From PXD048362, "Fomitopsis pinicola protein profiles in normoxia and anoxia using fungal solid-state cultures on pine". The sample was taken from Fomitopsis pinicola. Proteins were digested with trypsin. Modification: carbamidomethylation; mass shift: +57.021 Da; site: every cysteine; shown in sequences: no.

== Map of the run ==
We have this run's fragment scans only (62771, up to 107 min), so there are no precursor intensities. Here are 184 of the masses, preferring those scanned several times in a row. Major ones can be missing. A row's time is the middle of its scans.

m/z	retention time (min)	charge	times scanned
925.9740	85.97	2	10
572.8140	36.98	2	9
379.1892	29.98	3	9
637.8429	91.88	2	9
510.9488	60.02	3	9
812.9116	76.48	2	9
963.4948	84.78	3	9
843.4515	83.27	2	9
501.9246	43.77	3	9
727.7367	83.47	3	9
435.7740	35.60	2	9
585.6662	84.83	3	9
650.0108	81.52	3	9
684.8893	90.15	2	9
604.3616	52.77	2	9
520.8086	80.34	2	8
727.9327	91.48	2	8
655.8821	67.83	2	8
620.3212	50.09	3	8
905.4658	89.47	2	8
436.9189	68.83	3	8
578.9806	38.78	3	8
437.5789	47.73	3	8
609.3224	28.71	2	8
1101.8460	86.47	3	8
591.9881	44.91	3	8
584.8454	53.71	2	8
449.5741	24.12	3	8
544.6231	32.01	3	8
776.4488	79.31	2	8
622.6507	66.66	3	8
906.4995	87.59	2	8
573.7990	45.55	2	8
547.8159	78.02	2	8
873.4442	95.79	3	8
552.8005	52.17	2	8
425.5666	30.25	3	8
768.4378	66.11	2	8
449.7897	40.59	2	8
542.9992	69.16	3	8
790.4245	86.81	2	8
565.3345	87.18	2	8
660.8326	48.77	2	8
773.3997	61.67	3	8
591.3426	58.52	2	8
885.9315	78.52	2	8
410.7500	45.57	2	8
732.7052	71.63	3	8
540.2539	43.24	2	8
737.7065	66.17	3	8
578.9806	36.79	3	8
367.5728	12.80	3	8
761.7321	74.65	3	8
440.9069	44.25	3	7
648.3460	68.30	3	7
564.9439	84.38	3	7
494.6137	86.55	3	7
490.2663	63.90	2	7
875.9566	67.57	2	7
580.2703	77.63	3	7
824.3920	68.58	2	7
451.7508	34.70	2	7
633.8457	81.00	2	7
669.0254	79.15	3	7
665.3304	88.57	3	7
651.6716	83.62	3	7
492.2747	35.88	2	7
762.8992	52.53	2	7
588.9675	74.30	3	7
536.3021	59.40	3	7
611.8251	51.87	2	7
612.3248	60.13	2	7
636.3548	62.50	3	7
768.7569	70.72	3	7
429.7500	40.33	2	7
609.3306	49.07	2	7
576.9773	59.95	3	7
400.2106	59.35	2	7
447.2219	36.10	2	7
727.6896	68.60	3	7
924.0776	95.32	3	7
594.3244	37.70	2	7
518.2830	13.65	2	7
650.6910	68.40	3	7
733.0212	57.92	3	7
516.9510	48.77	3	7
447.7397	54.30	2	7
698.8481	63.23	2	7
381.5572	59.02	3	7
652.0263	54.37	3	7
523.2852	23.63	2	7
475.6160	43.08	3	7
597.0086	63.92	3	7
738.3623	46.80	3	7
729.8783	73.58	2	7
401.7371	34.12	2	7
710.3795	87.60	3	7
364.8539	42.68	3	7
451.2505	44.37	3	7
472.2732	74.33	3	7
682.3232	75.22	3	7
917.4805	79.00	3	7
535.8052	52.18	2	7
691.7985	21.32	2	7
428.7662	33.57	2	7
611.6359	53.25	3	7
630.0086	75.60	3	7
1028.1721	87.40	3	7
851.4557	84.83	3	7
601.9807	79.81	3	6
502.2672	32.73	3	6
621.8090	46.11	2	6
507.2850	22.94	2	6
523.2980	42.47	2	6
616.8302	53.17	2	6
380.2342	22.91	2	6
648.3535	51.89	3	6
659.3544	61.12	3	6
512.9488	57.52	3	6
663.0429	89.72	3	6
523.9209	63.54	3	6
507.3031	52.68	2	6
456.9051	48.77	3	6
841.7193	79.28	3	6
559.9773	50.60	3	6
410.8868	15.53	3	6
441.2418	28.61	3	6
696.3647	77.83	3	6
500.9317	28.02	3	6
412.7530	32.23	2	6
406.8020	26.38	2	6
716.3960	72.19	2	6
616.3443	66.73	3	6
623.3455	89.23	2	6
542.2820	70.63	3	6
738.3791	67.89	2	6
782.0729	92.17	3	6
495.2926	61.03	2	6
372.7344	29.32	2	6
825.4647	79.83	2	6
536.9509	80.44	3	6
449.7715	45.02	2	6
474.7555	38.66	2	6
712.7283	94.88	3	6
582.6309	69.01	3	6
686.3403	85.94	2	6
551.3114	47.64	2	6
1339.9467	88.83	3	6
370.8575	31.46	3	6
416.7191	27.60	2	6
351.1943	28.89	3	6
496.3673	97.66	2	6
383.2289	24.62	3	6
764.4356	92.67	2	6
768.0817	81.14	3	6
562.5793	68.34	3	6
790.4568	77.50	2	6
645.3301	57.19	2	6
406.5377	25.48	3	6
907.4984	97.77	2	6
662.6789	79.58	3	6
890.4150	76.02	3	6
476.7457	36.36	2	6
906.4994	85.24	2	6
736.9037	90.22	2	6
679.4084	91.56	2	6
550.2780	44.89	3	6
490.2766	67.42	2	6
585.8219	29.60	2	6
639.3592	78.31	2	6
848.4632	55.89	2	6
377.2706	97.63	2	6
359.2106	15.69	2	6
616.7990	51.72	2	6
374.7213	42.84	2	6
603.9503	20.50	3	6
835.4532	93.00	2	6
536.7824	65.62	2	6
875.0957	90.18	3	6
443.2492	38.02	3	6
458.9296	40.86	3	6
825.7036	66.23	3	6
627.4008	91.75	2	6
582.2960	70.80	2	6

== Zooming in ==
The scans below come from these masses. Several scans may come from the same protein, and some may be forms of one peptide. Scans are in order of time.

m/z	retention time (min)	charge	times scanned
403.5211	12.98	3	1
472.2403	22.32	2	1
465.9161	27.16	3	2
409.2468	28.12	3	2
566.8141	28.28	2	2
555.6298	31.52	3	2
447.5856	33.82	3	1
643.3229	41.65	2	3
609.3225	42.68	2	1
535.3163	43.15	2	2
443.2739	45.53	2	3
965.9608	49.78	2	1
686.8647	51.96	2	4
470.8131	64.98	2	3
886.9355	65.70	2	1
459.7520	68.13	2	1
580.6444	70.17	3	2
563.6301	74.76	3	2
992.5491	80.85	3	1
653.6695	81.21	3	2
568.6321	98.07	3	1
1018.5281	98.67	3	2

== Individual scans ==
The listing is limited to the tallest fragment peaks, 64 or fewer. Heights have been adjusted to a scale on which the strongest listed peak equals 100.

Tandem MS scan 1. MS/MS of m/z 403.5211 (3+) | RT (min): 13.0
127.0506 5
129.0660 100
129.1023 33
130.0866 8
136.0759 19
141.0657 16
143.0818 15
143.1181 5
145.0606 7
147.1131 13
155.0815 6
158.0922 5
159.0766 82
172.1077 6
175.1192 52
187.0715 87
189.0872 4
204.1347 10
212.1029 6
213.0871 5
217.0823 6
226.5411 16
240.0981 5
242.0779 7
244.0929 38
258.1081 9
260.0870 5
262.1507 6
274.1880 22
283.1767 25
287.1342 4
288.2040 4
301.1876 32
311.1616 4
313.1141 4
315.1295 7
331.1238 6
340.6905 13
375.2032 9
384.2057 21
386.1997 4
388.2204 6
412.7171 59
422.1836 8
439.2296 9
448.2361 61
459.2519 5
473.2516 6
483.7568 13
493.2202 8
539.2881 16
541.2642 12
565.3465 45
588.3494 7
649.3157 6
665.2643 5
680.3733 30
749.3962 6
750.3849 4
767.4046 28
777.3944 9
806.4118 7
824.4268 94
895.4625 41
Fragment assignments: y_1 (175.1192); y_2 (262.1507); y_3 (422.1836); y_4 (493.2202); y_6 (665.2643); b_4 (473.2516); y_1-NH3 (158.0922); b_3-H2O (384.2057)
Peptide candidates:
#1 KSWAAGDACSR, probability 90%

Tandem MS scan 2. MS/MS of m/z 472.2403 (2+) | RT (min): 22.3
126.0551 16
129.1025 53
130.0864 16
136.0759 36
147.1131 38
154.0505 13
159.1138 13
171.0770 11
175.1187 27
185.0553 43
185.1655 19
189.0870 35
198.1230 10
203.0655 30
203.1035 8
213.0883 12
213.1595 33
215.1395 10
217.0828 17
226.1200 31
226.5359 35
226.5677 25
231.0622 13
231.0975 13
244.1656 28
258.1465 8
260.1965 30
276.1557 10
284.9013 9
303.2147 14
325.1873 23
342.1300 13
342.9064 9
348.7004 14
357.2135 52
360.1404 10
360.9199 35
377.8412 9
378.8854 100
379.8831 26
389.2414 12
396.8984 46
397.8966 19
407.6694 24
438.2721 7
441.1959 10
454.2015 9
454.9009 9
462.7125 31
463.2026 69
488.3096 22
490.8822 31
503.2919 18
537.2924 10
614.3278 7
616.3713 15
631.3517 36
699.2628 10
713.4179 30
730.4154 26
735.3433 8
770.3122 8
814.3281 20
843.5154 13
Fragment assignments: y_1 (147.1131); y_2 (276.1557); y_3 (389.2414); y_4 (488.3096); y_5 (616.3713); y_6 (713.4179); y_6(2+) (357.2135); b_2 (231.0622); y_1-H2O (129.1025); y_1-NH3 (130.0864); y_2-H2O (258.1465); y_6-NH3(2+) (348.7004); a_2 (203.0655)
Peptide candidates:
#1 DDPQVLEK, probability 99%

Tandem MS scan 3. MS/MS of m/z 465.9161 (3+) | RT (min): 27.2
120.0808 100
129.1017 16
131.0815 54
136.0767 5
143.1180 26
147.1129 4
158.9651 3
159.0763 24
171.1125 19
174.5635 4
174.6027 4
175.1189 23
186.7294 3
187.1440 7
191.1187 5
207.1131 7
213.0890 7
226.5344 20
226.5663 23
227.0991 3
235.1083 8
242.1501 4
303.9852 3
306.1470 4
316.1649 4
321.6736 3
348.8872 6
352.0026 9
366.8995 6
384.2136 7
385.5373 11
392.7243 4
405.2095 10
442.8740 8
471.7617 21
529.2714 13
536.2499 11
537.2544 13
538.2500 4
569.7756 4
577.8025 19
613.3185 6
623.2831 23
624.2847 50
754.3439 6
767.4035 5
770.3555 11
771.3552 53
Fragment assignments: y_1 (175.1189); y_6(2+) (392.7243); y_8(2+) (471.7617); y_9(2+) (529.2714); y_10(2+) (577.8025); y_10(3+) (385.5373); y_11(2+) (613.3185); b_2 (171.1125); b_3 (242.1501); y_6-NH3(2+) (384.2136); a_2 (143.1180)
Peptide candidates:
#1 GLAPDASPENLRR, probability 99%
Likely co-fragmented peptide: SAFSMTER, charge 2, m/z 464.71; its peaks: b_2 (159.0763); b_3 (306.1470); y_3 (405.2095); y_4 (536.2499); y_5 (623.2831); y_6 (770.3555)

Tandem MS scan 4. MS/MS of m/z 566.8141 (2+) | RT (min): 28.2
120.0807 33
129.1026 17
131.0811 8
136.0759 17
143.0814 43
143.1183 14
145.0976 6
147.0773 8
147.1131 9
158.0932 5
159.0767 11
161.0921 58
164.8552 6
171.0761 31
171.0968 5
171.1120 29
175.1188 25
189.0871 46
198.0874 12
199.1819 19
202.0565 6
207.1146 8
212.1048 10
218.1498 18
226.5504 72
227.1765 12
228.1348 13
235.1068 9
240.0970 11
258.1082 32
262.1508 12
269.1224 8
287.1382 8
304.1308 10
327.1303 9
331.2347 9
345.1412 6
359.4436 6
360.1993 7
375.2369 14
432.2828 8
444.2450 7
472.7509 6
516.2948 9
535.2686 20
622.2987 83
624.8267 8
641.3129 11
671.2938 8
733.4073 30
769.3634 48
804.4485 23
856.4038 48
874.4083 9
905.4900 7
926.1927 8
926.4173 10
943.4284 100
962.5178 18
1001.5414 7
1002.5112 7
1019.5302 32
Fragment assignments: y_1 (147.1131); y_2 (218.1498); y_3 (331.2347); y_4 (432.2828); y_7 (733.4073); y_8 (804.4485); y_9 (905.4900); y_10 (962.5178); y_11 (1019.5302); b_2 (171.1120); b_3 (228.1348); y_1-H2O (129.1026); y_9-H2O(2+) (444.2450); y_11-NH3 (1002.5112); a_2 (143.1183)
Peptide candidates:
#1 LGGTASDVTIAK, probability 99%
Likely co-fragmented peptide: STSSFSCLSR, charge 2, m/z 566.26; its peaks: y_1 (175.1188); b_2 (189.0871); y_2 (262.1508); y_3 (375.2369); y_4 (535.2686); y_5 (622.2987); y_6 (769.3634); y_7 (856.4038); y_8 (943.4284)

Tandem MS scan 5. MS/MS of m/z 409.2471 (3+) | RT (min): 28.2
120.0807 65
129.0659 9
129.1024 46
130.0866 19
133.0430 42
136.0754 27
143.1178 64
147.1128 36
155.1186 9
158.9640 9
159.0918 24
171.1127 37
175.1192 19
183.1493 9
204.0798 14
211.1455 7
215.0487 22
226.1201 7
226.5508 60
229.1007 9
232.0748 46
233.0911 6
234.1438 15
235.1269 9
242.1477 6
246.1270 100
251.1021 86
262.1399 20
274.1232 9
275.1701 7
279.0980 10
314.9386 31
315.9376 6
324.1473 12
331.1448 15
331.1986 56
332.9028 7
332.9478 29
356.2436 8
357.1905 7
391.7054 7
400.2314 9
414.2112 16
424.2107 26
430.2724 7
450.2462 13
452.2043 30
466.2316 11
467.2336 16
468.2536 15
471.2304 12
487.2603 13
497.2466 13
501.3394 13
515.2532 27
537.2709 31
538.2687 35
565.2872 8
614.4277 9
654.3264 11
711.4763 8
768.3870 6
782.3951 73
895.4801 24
Fragment assignments: y_1 (147.1128); y_2 (275.1701); y_4 (501.3394); y_5 (614.4277); y_6 (711.4763); y_6(2+) (356.2436); b_3 (357.1905); b_4 (414.2112); b_5 (515.2532); y_1-H2O (129.1024); y_1-NH3 (130.0866); b_5-H2O (497.2466); a_5 (487.2603)
Peptide candidates:
#1 RAEGTPLLLQK, probability 90%
Likely co-fragmented peptide: VACIGAWHPSK, charge 3, m/z 409.21; its peaks: b_2 (171.1127); y_2 (234.1438); b_3 (331.1448); y_3 (331.1986); y_4 (468.2536); y_7 (782.3951); y_8 (895.4801)

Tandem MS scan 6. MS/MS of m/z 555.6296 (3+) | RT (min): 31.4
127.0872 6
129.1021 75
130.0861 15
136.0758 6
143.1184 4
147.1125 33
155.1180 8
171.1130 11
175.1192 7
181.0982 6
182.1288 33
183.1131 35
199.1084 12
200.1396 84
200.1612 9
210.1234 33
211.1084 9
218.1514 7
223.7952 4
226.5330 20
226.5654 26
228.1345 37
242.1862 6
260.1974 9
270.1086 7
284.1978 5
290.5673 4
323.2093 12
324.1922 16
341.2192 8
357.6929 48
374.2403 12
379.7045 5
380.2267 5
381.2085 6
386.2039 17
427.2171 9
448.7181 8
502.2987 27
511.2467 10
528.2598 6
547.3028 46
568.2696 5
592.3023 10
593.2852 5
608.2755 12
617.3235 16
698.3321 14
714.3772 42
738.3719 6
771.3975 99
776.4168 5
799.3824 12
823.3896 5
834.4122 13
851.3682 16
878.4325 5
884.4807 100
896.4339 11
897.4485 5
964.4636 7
Fragment assignments: y_1 (147.1125); y_2 (218.1514); y_3 (381.2085); y_6 (698.3321); y_7 (799.3824); y_8 (896.4339); y_8(2+) (448.7181); b_2 (242.1862); b_11(2+) (592.3023); y_1-H2O (129.1021); y_1-NH3 (130.0861); y_2-H2O (200.1396); y_5-H2O (593.2852); y_8-H2O (878.4325); immonium Y (136.0758)
Peptide candidates:
#1 LKPTLDTPTSETYAK, probability 90%
Likely co-fragmented peptide: QVLGPDGANIK, charge 2, m/z 556.31; its peaks: b_2 (228.1345); y_2 (260.1974); b_3 (341.2192); y_3 (374.2403); y_5 (502.2987); y_6 (617.3235); y_7 (714.3772); b_8 (738.3719); y_8 (771.3975); y_9 (884.4807)

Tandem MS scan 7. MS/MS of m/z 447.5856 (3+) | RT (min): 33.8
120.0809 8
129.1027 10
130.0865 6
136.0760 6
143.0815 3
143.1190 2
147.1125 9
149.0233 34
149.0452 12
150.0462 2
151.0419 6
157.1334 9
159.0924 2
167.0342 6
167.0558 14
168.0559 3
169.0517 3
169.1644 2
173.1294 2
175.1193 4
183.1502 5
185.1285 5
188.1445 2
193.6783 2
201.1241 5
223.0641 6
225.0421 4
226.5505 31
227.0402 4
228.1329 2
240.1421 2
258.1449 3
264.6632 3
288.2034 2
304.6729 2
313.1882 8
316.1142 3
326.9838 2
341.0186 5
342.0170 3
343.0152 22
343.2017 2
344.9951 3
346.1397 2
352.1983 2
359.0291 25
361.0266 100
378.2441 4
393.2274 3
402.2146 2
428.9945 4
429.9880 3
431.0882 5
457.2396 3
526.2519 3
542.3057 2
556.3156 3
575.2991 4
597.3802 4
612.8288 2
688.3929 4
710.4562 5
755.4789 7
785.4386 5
Fragment assignments: y_1 (147.1125); y_5 (575.2991); y_6 (688.3929); y_7 (785.4386); y_7(2+) (393.2274); b_3 (343.2017); b_4 (457.2396); b_5 (556.3156); y_1-H2O (129.1027); y_1-NH3 (130.0865); y_11-NH3(2+) (612.8288)
Peptide candidates:
#1 VDKNVPIEDAIK, probability 90%

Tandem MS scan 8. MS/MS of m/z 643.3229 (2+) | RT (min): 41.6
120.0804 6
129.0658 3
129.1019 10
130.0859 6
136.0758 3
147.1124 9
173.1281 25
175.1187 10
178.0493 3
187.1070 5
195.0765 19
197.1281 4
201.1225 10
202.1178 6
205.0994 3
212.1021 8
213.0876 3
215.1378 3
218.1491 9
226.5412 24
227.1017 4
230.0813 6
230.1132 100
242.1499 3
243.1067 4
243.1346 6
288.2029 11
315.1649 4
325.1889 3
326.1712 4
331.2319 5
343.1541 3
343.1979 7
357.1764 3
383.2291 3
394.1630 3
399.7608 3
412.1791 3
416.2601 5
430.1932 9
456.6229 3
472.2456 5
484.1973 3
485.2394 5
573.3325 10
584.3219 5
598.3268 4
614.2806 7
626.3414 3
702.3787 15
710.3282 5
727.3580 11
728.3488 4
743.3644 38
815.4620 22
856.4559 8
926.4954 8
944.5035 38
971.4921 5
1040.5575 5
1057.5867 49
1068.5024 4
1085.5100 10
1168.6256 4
Fragment assignments: y_1 (175.1187); y_2 (288.2029); y_6 (743.3644); y_7 (856.4559); y_8 (971.4921); y_9 (1085.5100); b_2 (201.1225); b_3 (315.1649); b_4 (430.1932); y_9-NH3 (1068.5024); b_4-H2O (412.1791); a_2 (173.1281); internal DLP (326.1712)
Peptide candidates:
#1 SINDLPENDIR, probability 99%
Likely co-fragmented peptide: TQIELENQIAK, charge 2, m/z 643.85; its peaks: y_1 (147.1124); y_2 (218.1491); b_2 (230.1132); y_3 (331.2319); b_3 (343.1979); y_5 (573.3325); y_6 (702.3787); y_7 (815.4620); y_8 (944.5035); y_9 (1057.5867)

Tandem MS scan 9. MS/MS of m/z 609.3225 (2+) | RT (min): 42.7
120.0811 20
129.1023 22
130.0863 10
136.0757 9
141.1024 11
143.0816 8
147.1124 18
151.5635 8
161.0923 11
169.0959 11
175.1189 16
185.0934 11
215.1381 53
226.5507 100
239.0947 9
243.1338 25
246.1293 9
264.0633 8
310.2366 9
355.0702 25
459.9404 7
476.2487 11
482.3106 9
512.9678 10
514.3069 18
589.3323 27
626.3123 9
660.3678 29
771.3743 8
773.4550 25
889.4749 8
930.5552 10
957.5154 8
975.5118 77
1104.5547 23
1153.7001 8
Fragment assignments: y_1 (175.1189); y_4 (476.2487); y_5 (589.3323); y_6 (660.3678); y_7 (773.4550); y_9 (975.5118); y_10 (1104.5547); b_2 (243.1338); a_2 (215.1381)
Peptide candidates:
#1 IESDLALETAR, probability 99%

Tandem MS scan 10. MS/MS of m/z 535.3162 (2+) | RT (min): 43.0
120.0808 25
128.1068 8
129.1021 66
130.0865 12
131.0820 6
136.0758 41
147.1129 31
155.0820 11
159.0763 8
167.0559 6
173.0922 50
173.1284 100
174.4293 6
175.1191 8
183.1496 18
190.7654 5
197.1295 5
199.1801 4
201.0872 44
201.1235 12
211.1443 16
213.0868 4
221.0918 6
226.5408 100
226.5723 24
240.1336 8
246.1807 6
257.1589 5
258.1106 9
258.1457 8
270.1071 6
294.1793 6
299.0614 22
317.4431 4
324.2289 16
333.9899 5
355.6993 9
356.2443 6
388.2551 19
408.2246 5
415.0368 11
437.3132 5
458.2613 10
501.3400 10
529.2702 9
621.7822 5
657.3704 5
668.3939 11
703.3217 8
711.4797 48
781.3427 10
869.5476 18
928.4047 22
Relative to scan 5, the neutral mass is about 156.10 Da lighter. Shared peaks include scan 5's y_1, y_4, y_6 and y_6(2+). Shifted by that mass: scan 5's b_3 to 201.0872 (b_2 here), b_4 to 258.1106 (b_3 here).
Fragment assignments: y_1 (147.1129); y_3 (388.2551); y_4 (501.3400); y_6 (711.4797); y_6(2+) (356.2443); y_8 (869.5476); b_2 (201.0872); b_3 (258.1106); y_1-H2O (129.1021); y_1-NH3 (130.0865); y_2-H2O (257.1589); y_2-NH3 (258.1457); a_2 (173.0922); internal PLL (324.2289); internal PLLL (437.3132)
Peptide candidates:
#1 AEGTPLLLQK, probability 99%

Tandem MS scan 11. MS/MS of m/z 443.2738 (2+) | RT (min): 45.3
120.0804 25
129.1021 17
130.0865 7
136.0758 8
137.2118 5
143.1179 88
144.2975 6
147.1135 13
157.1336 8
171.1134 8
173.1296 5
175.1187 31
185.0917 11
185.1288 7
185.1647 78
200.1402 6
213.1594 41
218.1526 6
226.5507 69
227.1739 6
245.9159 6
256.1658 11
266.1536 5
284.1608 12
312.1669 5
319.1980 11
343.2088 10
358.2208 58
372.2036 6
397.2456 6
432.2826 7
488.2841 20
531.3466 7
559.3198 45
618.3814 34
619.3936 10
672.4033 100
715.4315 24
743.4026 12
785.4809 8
Fragment assignments: y_1 (147.1135); y_2 (218.1526); y_3 (319.1980); y_4 (432.2826); y_5 (531.3466); y_6 (618.3814); y_7 (715.4315); y_7(2+) (358.2208); b_2 (171.1134); y_1-H2O (129.1021); y_1-NH3 (130.0865); y_2-H2O (200.1402); a_2 (143.1179); internal PSV (284.1608); internal LPSV (397.2456)
Peptide candidates:
#1 GLPSVLTAK, probability 99%

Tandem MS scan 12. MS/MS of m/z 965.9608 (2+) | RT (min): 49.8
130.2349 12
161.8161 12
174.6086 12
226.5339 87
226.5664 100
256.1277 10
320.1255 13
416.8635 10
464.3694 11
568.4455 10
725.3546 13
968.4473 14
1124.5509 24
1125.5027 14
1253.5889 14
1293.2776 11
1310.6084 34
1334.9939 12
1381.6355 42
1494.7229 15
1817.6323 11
Fragment assignments: y_6 (725.3546); y_8 (968.4473); y_10 (1124.5509); y_11 (1253.5889); y_12 (1310.6084); y_13 (1381.6355); y_14 (1494.7229); b_3-H2O (320.1255)
Peptide candidates:
#1 YSSVLAGEGVQDTYSAQR, probability 90%

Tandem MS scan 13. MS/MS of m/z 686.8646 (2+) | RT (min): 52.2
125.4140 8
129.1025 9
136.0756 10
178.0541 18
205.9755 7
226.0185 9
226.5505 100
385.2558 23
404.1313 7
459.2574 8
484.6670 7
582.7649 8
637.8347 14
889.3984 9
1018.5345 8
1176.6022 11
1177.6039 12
Fragment assignments: y_3 (385.2558); y_8 (1018.5345); y_10 (1176.6022); immonium Y (136.0756); y_10 iso1 (1177.6039)
Peptide candidates:
#1 VPGTNYQLDPIR, probability 90%

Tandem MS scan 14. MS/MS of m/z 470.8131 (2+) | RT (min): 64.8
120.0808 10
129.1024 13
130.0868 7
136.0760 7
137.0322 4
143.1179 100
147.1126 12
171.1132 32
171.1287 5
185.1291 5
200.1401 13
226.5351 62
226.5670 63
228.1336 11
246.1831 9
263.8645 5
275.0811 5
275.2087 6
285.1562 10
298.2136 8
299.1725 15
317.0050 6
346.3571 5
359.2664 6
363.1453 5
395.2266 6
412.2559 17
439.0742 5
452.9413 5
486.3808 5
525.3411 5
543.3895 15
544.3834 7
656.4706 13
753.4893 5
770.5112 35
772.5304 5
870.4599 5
Fragment assignments: y_1 (147.1126); y_2 (246.1831); y_3 (359.2664); y_5 (543.3895); y_6 (656.4706); y_7 (770.5112); b_2 (171.1132); b_3 (285.1562); y_1-H2O (129.1024); y_1-NH3 (130.0868); y_7-NH3 (753.4893); a_2 (143.1179); internal LA (185.1291); internal NL-CO (200.1401); internal NL (228.1336); internal LAL (298.2136); internal NLA (299.1725); internal NLAL (412.2559)
Peptide candidates:
#1 AVNLALLVK, probability 99%

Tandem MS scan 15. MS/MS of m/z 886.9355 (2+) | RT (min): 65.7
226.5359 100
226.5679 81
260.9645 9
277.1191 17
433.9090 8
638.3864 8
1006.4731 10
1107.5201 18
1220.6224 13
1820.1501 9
Fragment assignments: y_9 (1006.4731); y_10 (1107.5201); y_11 (1220.6224); b_2 (277.1191)
Peptide candidates:
#1 FEYLLTGQVQSNSMR, probability 90%

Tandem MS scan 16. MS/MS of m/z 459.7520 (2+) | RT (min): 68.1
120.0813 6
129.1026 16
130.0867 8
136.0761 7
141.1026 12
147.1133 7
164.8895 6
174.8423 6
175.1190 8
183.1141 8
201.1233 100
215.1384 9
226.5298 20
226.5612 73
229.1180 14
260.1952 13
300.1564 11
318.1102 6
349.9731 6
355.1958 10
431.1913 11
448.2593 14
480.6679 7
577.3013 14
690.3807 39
Fragment assignments: y_1 (147.1133); y_2 (260.1952); y_4 (448.2593); y_5 (577.3013); y_6 (690.3807); b_2 (229.1180); y_1-H2O (129.1026); y_1-NH3 (130.0867); a_2 (201.1233); internal LEG (300.1564); internal EGM (318.1102)
Peptide candidates:
#1 DILEGMIK, probability 99%

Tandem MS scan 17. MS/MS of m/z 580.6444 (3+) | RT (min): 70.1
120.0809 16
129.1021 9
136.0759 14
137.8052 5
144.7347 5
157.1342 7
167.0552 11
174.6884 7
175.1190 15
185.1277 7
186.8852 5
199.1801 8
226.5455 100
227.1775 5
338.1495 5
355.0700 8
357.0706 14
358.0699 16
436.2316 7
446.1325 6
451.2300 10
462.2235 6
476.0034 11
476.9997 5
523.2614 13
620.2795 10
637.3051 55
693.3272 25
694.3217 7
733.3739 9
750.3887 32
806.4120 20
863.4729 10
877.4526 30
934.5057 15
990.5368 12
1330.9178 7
Fragment assignments: y_1 (175.1190); y_3 (436.2316); y_4 (523.2614); y_5 (637.3051); y_6 (750.3887); y_7 (863.4729); y_8 (934.5057); b_3 (338.1495); b_4 (451.2300); b_7 (693.3272); b_8 (806.4120); b_9 (877.4526); b_10 (990.5368); y_5-NH3 (620.2795); internal LA-CO (157.1342); internal LA (185.1277); internal LL-CO (199.1801); internal LL (227.1775); immonium F (120.0809)
Peptide candidates:
#1 AHEIQGGLALLNSFNR, probability 99%

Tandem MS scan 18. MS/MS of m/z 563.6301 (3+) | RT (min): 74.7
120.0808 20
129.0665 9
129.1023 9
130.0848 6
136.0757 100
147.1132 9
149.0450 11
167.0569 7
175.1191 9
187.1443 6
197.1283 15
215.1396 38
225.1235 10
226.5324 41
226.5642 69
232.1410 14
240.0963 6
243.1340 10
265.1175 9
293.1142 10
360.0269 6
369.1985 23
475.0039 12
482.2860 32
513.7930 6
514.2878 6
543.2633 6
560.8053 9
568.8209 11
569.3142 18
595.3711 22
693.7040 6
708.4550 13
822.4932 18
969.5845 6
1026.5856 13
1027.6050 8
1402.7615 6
Fragment assignments: y_1 (175.1191); y_2 (232.1410); y_3 (369.1985); y_4 (482.2860); y_5 (595.3711); y_6 (708.4550); y_7 (822.4932); y_9 (1026.5856); y_9(2+) (513.7930); b_2 (243.1340); y_10-NH3(2+) (569.3142); b_2-H2O (225.1235); a_2 (215.1396); internal YE-CO (265.1175); internal YE (293.1142); immonium F (120.0808); immonium Y (136.0757)
Peptide candidates:
#1 ELYEQGFNLILHGR, probability 99%

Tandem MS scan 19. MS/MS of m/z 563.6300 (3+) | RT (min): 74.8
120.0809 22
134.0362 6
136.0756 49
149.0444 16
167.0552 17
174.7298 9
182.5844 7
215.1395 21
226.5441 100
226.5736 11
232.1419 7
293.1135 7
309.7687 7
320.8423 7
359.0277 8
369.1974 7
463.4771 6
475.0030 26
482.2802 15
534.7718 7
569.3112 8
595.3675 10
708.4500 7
Same precursor as scan 18 and at about the same time. Recurring here: scan 18's y_2, y_3, y_4, y_5 and y_6.
Fragment assignments: y_2 (232.1419); y_3 (369.1974); y_4 (482.2802); y_5 (595.3675); y_6 (708.4500); y_10-NH3(2+) (569.3112); a_2 (215.1395); immonium F (120.0809); immonium Y (136.0756)
Peptide candidates:
#1 ELYEQGFNLILHGR, probability 90%

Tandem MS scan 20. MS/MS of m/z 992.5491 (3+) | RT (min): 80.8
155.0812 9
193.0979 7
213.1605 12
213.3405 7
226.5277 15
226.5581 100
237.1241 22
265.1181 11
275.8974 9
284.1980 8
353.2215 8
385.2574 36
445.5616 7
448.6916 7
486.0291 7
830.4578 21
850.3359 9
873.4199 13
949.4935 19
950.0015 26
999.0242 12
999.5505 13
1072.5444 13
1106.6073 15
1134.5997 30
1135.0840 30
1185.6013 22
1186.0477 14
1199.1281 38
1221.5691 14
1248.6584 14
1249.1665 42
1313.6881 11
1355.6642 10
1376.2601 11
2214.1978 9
Fragment assignments: y_3 (385.2574); y_17(2+) (949.4935); y_18(2+) (999.0242); y_21(2+) (1134.5997); y_22(2+) (1199.1281); y_23(2+) (1248.6584); b_3 (284.1980); y_17(2+) iso1 (950.0015)
Peptide candidates:
#1 LLGPVVEGTIVPNGTRVPGTNYQLDPIR, probability 90%

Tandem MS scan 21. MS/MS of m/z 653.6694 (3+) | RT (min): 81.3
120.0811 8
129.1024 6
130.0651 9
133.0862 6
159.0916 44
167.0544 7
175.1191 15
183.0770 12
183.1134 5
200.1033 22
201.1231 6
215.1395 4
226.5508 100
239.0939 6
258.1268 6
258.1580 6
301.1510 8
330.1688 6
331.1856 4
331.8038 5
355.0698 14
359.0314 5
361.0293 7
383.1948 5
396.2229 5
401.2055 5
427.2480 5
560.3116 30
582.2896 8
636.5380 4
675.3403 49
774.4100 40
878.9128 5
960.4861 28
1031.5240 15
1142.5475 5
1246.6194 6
Fragment assignments: y_1 (175.1191); y_5 (560.3116); y_6 (675.3403); y_7 (774.4100); y_8 (960.4861); y_9 (1031.5240); y_11 (1246.6194); b_2 (200.1033); b_3 (301.1510); y_10-NH3 (1142.5475); b_2-NH3 (183.0770); b_4-H2O (396.2229); b_6-H2O (582.2896); internal IS-H2O (183.1134); internal IS (201.1231); internal TI (215.1395); internal TIDA (401.2055); immonium W (159.0916)
Peptide candidates:
#1 AQTIDAISQAWVDGQSLR, probability 99%

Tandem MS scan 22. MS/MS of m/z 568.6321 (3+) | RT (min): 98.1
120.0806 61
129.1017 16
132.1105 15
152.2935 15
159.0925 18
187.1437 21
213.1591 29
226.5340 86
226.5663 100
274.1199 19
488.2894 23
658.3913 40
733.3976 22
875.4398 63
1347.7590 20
Fragment assignments: y_4 (488.2894); y_6 (658.3913); y_8 (875.4398); b_2 (274.1199)
Peptide candidates:
#1 LCLIDTIGCGLEALR, probability 90%

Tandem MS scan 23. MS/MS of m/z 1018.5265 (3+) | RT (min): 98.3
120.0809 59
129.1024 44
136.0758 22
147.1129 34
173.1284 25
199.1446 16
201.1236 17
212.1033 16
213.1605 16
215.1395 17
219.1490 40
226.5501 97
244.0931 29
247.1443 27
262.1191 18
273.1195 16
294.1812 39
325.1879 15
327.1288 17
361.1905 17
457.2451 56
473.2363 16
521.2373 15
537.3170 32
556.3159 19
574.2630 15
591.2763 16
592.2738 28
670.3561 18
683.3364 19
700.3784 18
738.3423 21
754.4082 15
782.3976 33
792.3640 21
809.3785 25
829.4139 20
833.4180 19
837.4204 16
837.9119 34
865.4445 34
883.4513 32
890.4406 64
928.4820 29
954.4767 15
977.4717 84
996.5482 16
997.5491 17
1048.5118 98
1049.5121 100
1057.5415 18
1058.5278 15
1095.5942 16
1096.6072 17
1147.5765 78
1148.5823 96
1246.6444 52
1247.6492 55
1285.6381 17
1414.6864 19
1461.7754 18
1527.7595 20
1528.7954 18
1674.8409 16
Fragment assignments: y_1 (147.1129); y_5 (537.3170); y_6 (700.3784); y_7 (829.4139); y_8 (928.4820); y_9 (1057.5415); y_11 (1285.6381); y_12 (1414.6864); y_13 (1527.7595); b_2 (201.1236); b_5 (473.2363); y_1-H2O (129.1024); a_2 (173.1284); immonium Y (136.0758)
Peptide candidates:
#1 SISNALLVELNDGTVLEEVEVEYPVGHK, probability 90%
Likely co-fragmented peptide: VFNETFAPNLKDDVTIVVASGYNVYFK, charge 3, m/z 1017.52; its peaks: b_2 (247.1443); y_2 (294.1812); b_3 (361.1905); y_3 (457.2451); y_4 (556.3159); b_5 (591.2763); y_5 (670.3561); b_6 (738.3423); b_7 (809.3785); y_6 (833.4180); y_7 (890.4406); y_8 (977.4717); y_9 (1048.5118); y_10 (1147.5765); y_11 (1246.6444)

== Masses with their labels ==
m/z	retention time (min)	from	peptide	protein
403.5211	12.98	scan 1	KSWAAGDACSR	2-methylcitrate dehydratase (S8F7X0)
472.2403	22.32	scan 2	DDPQVLEK	Uncharacterized protein (A0A165TYT5)
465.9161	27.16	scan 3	GLAPDASPENLRR	NADP-dependent oxidoreductase domain-containing protein (S8EM75)
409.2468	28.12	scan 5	RAEGTPLLLQK	2-methylcitrate dehydratase (S8F7X0)
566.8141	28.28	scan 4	LGGTASDVTIAK	NADP-dependent oxidoreductase domain-containing protein (S8EM75)
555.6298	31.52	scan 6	LKPTLDTPTSETYAK	NAD-binding protein (S8DXV1)
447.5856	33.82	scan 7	VDKNVPIEDAIK	NADP-dependent oxidoreductase domain-containing protein (S8EM75)
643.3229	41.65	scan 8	SINDLPENDIR	NADP-dependent oxidoreductase domain-containing protein (S8EM75)
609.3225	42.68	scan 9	IESDLALETAR	2-methylcitrate dehydratase (S8F7X0)
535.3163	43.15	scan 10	AEGTPLLLQK	2-methylcitrate dehydratase (S8F7X0)
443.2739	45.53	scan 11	GLPSVLTAK	2-methylcitrate dehydratase (S8F7X0)
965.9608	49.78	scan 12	YSSVLAGEGVQDTYSAQR	NAD-binding protein (S8DXV1)
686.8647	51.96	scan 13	VPGTNYQLDPIR	2-methylcitrate dehydratase (S8F7X0)
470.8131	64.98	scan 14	AVNLALLVK	2-methylcitrate dehydratase (S8F7X0)
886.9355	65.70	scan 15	FEYLLTGQVQSNSMR	NAD-binding protein (S8DXV1)
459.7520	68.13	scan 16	DILEGMIK	2-methylcitrate dehydratase (S8F7X0)
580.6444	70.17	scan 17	AHEIQGGLALLNSFNR	2-methylcitrate dehydratase (S8F7X0)
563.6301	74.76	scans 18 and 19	ELYEQGFNLILHGR	NAD-binding protein (S8DXV1)
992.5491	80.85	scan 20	LLGPVVEGTIVPNGTRVPGTNYQLDPIR	2-methylcitrate dehydratase (S8F7X0)
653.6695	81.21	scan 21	AQTIDAISQAWVDGQSLR	2-methylcitrate dehydratase (S8F7X0)
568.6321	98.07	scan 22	LCLIDTIGCGLEALR	2-methylcitrate dehydratase (S8F7X0)
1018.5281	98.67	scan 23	SISNALLVELNDGTVLEEVEVEYPVGHK	2-methylcitrate dehydratase (S8F7X0)

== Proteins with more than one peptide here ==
- Scans 1, 5, 9, 10, 11, 13, 14, 16, 17, 20, 21, 22 and 23: 13 peptides of 2-methylcitrate dehydratase (FOMPIDRAFT_1024908, S8F7X0, Fomitopsis schrenkii). These scans cover residues 29-54, 61-88, 139-162, 188-205, 217-236, 241-249, 398-425 and 428-438 of its 480 residues.
- Scans 3, 4, 7 and 8: 4 peptides of NADP-dependent oxidoreductase domain-containing protein (FOMPIDRAFT_1021199, S8EM75, Fomitopsis schrenkii). These scans cover residues 9-20, 102-114, 137-148 and 228-238 of its 341 residues.
- Scans 6, 12, 15, 18 and 19: 4 peptides of NAD-binding protein (FOMPIDRAFT_46859, S8DXV1, Fomitopsis schrenkii). These scans cover residues 66-79, 230-259 and 283-300 of its 312 residues.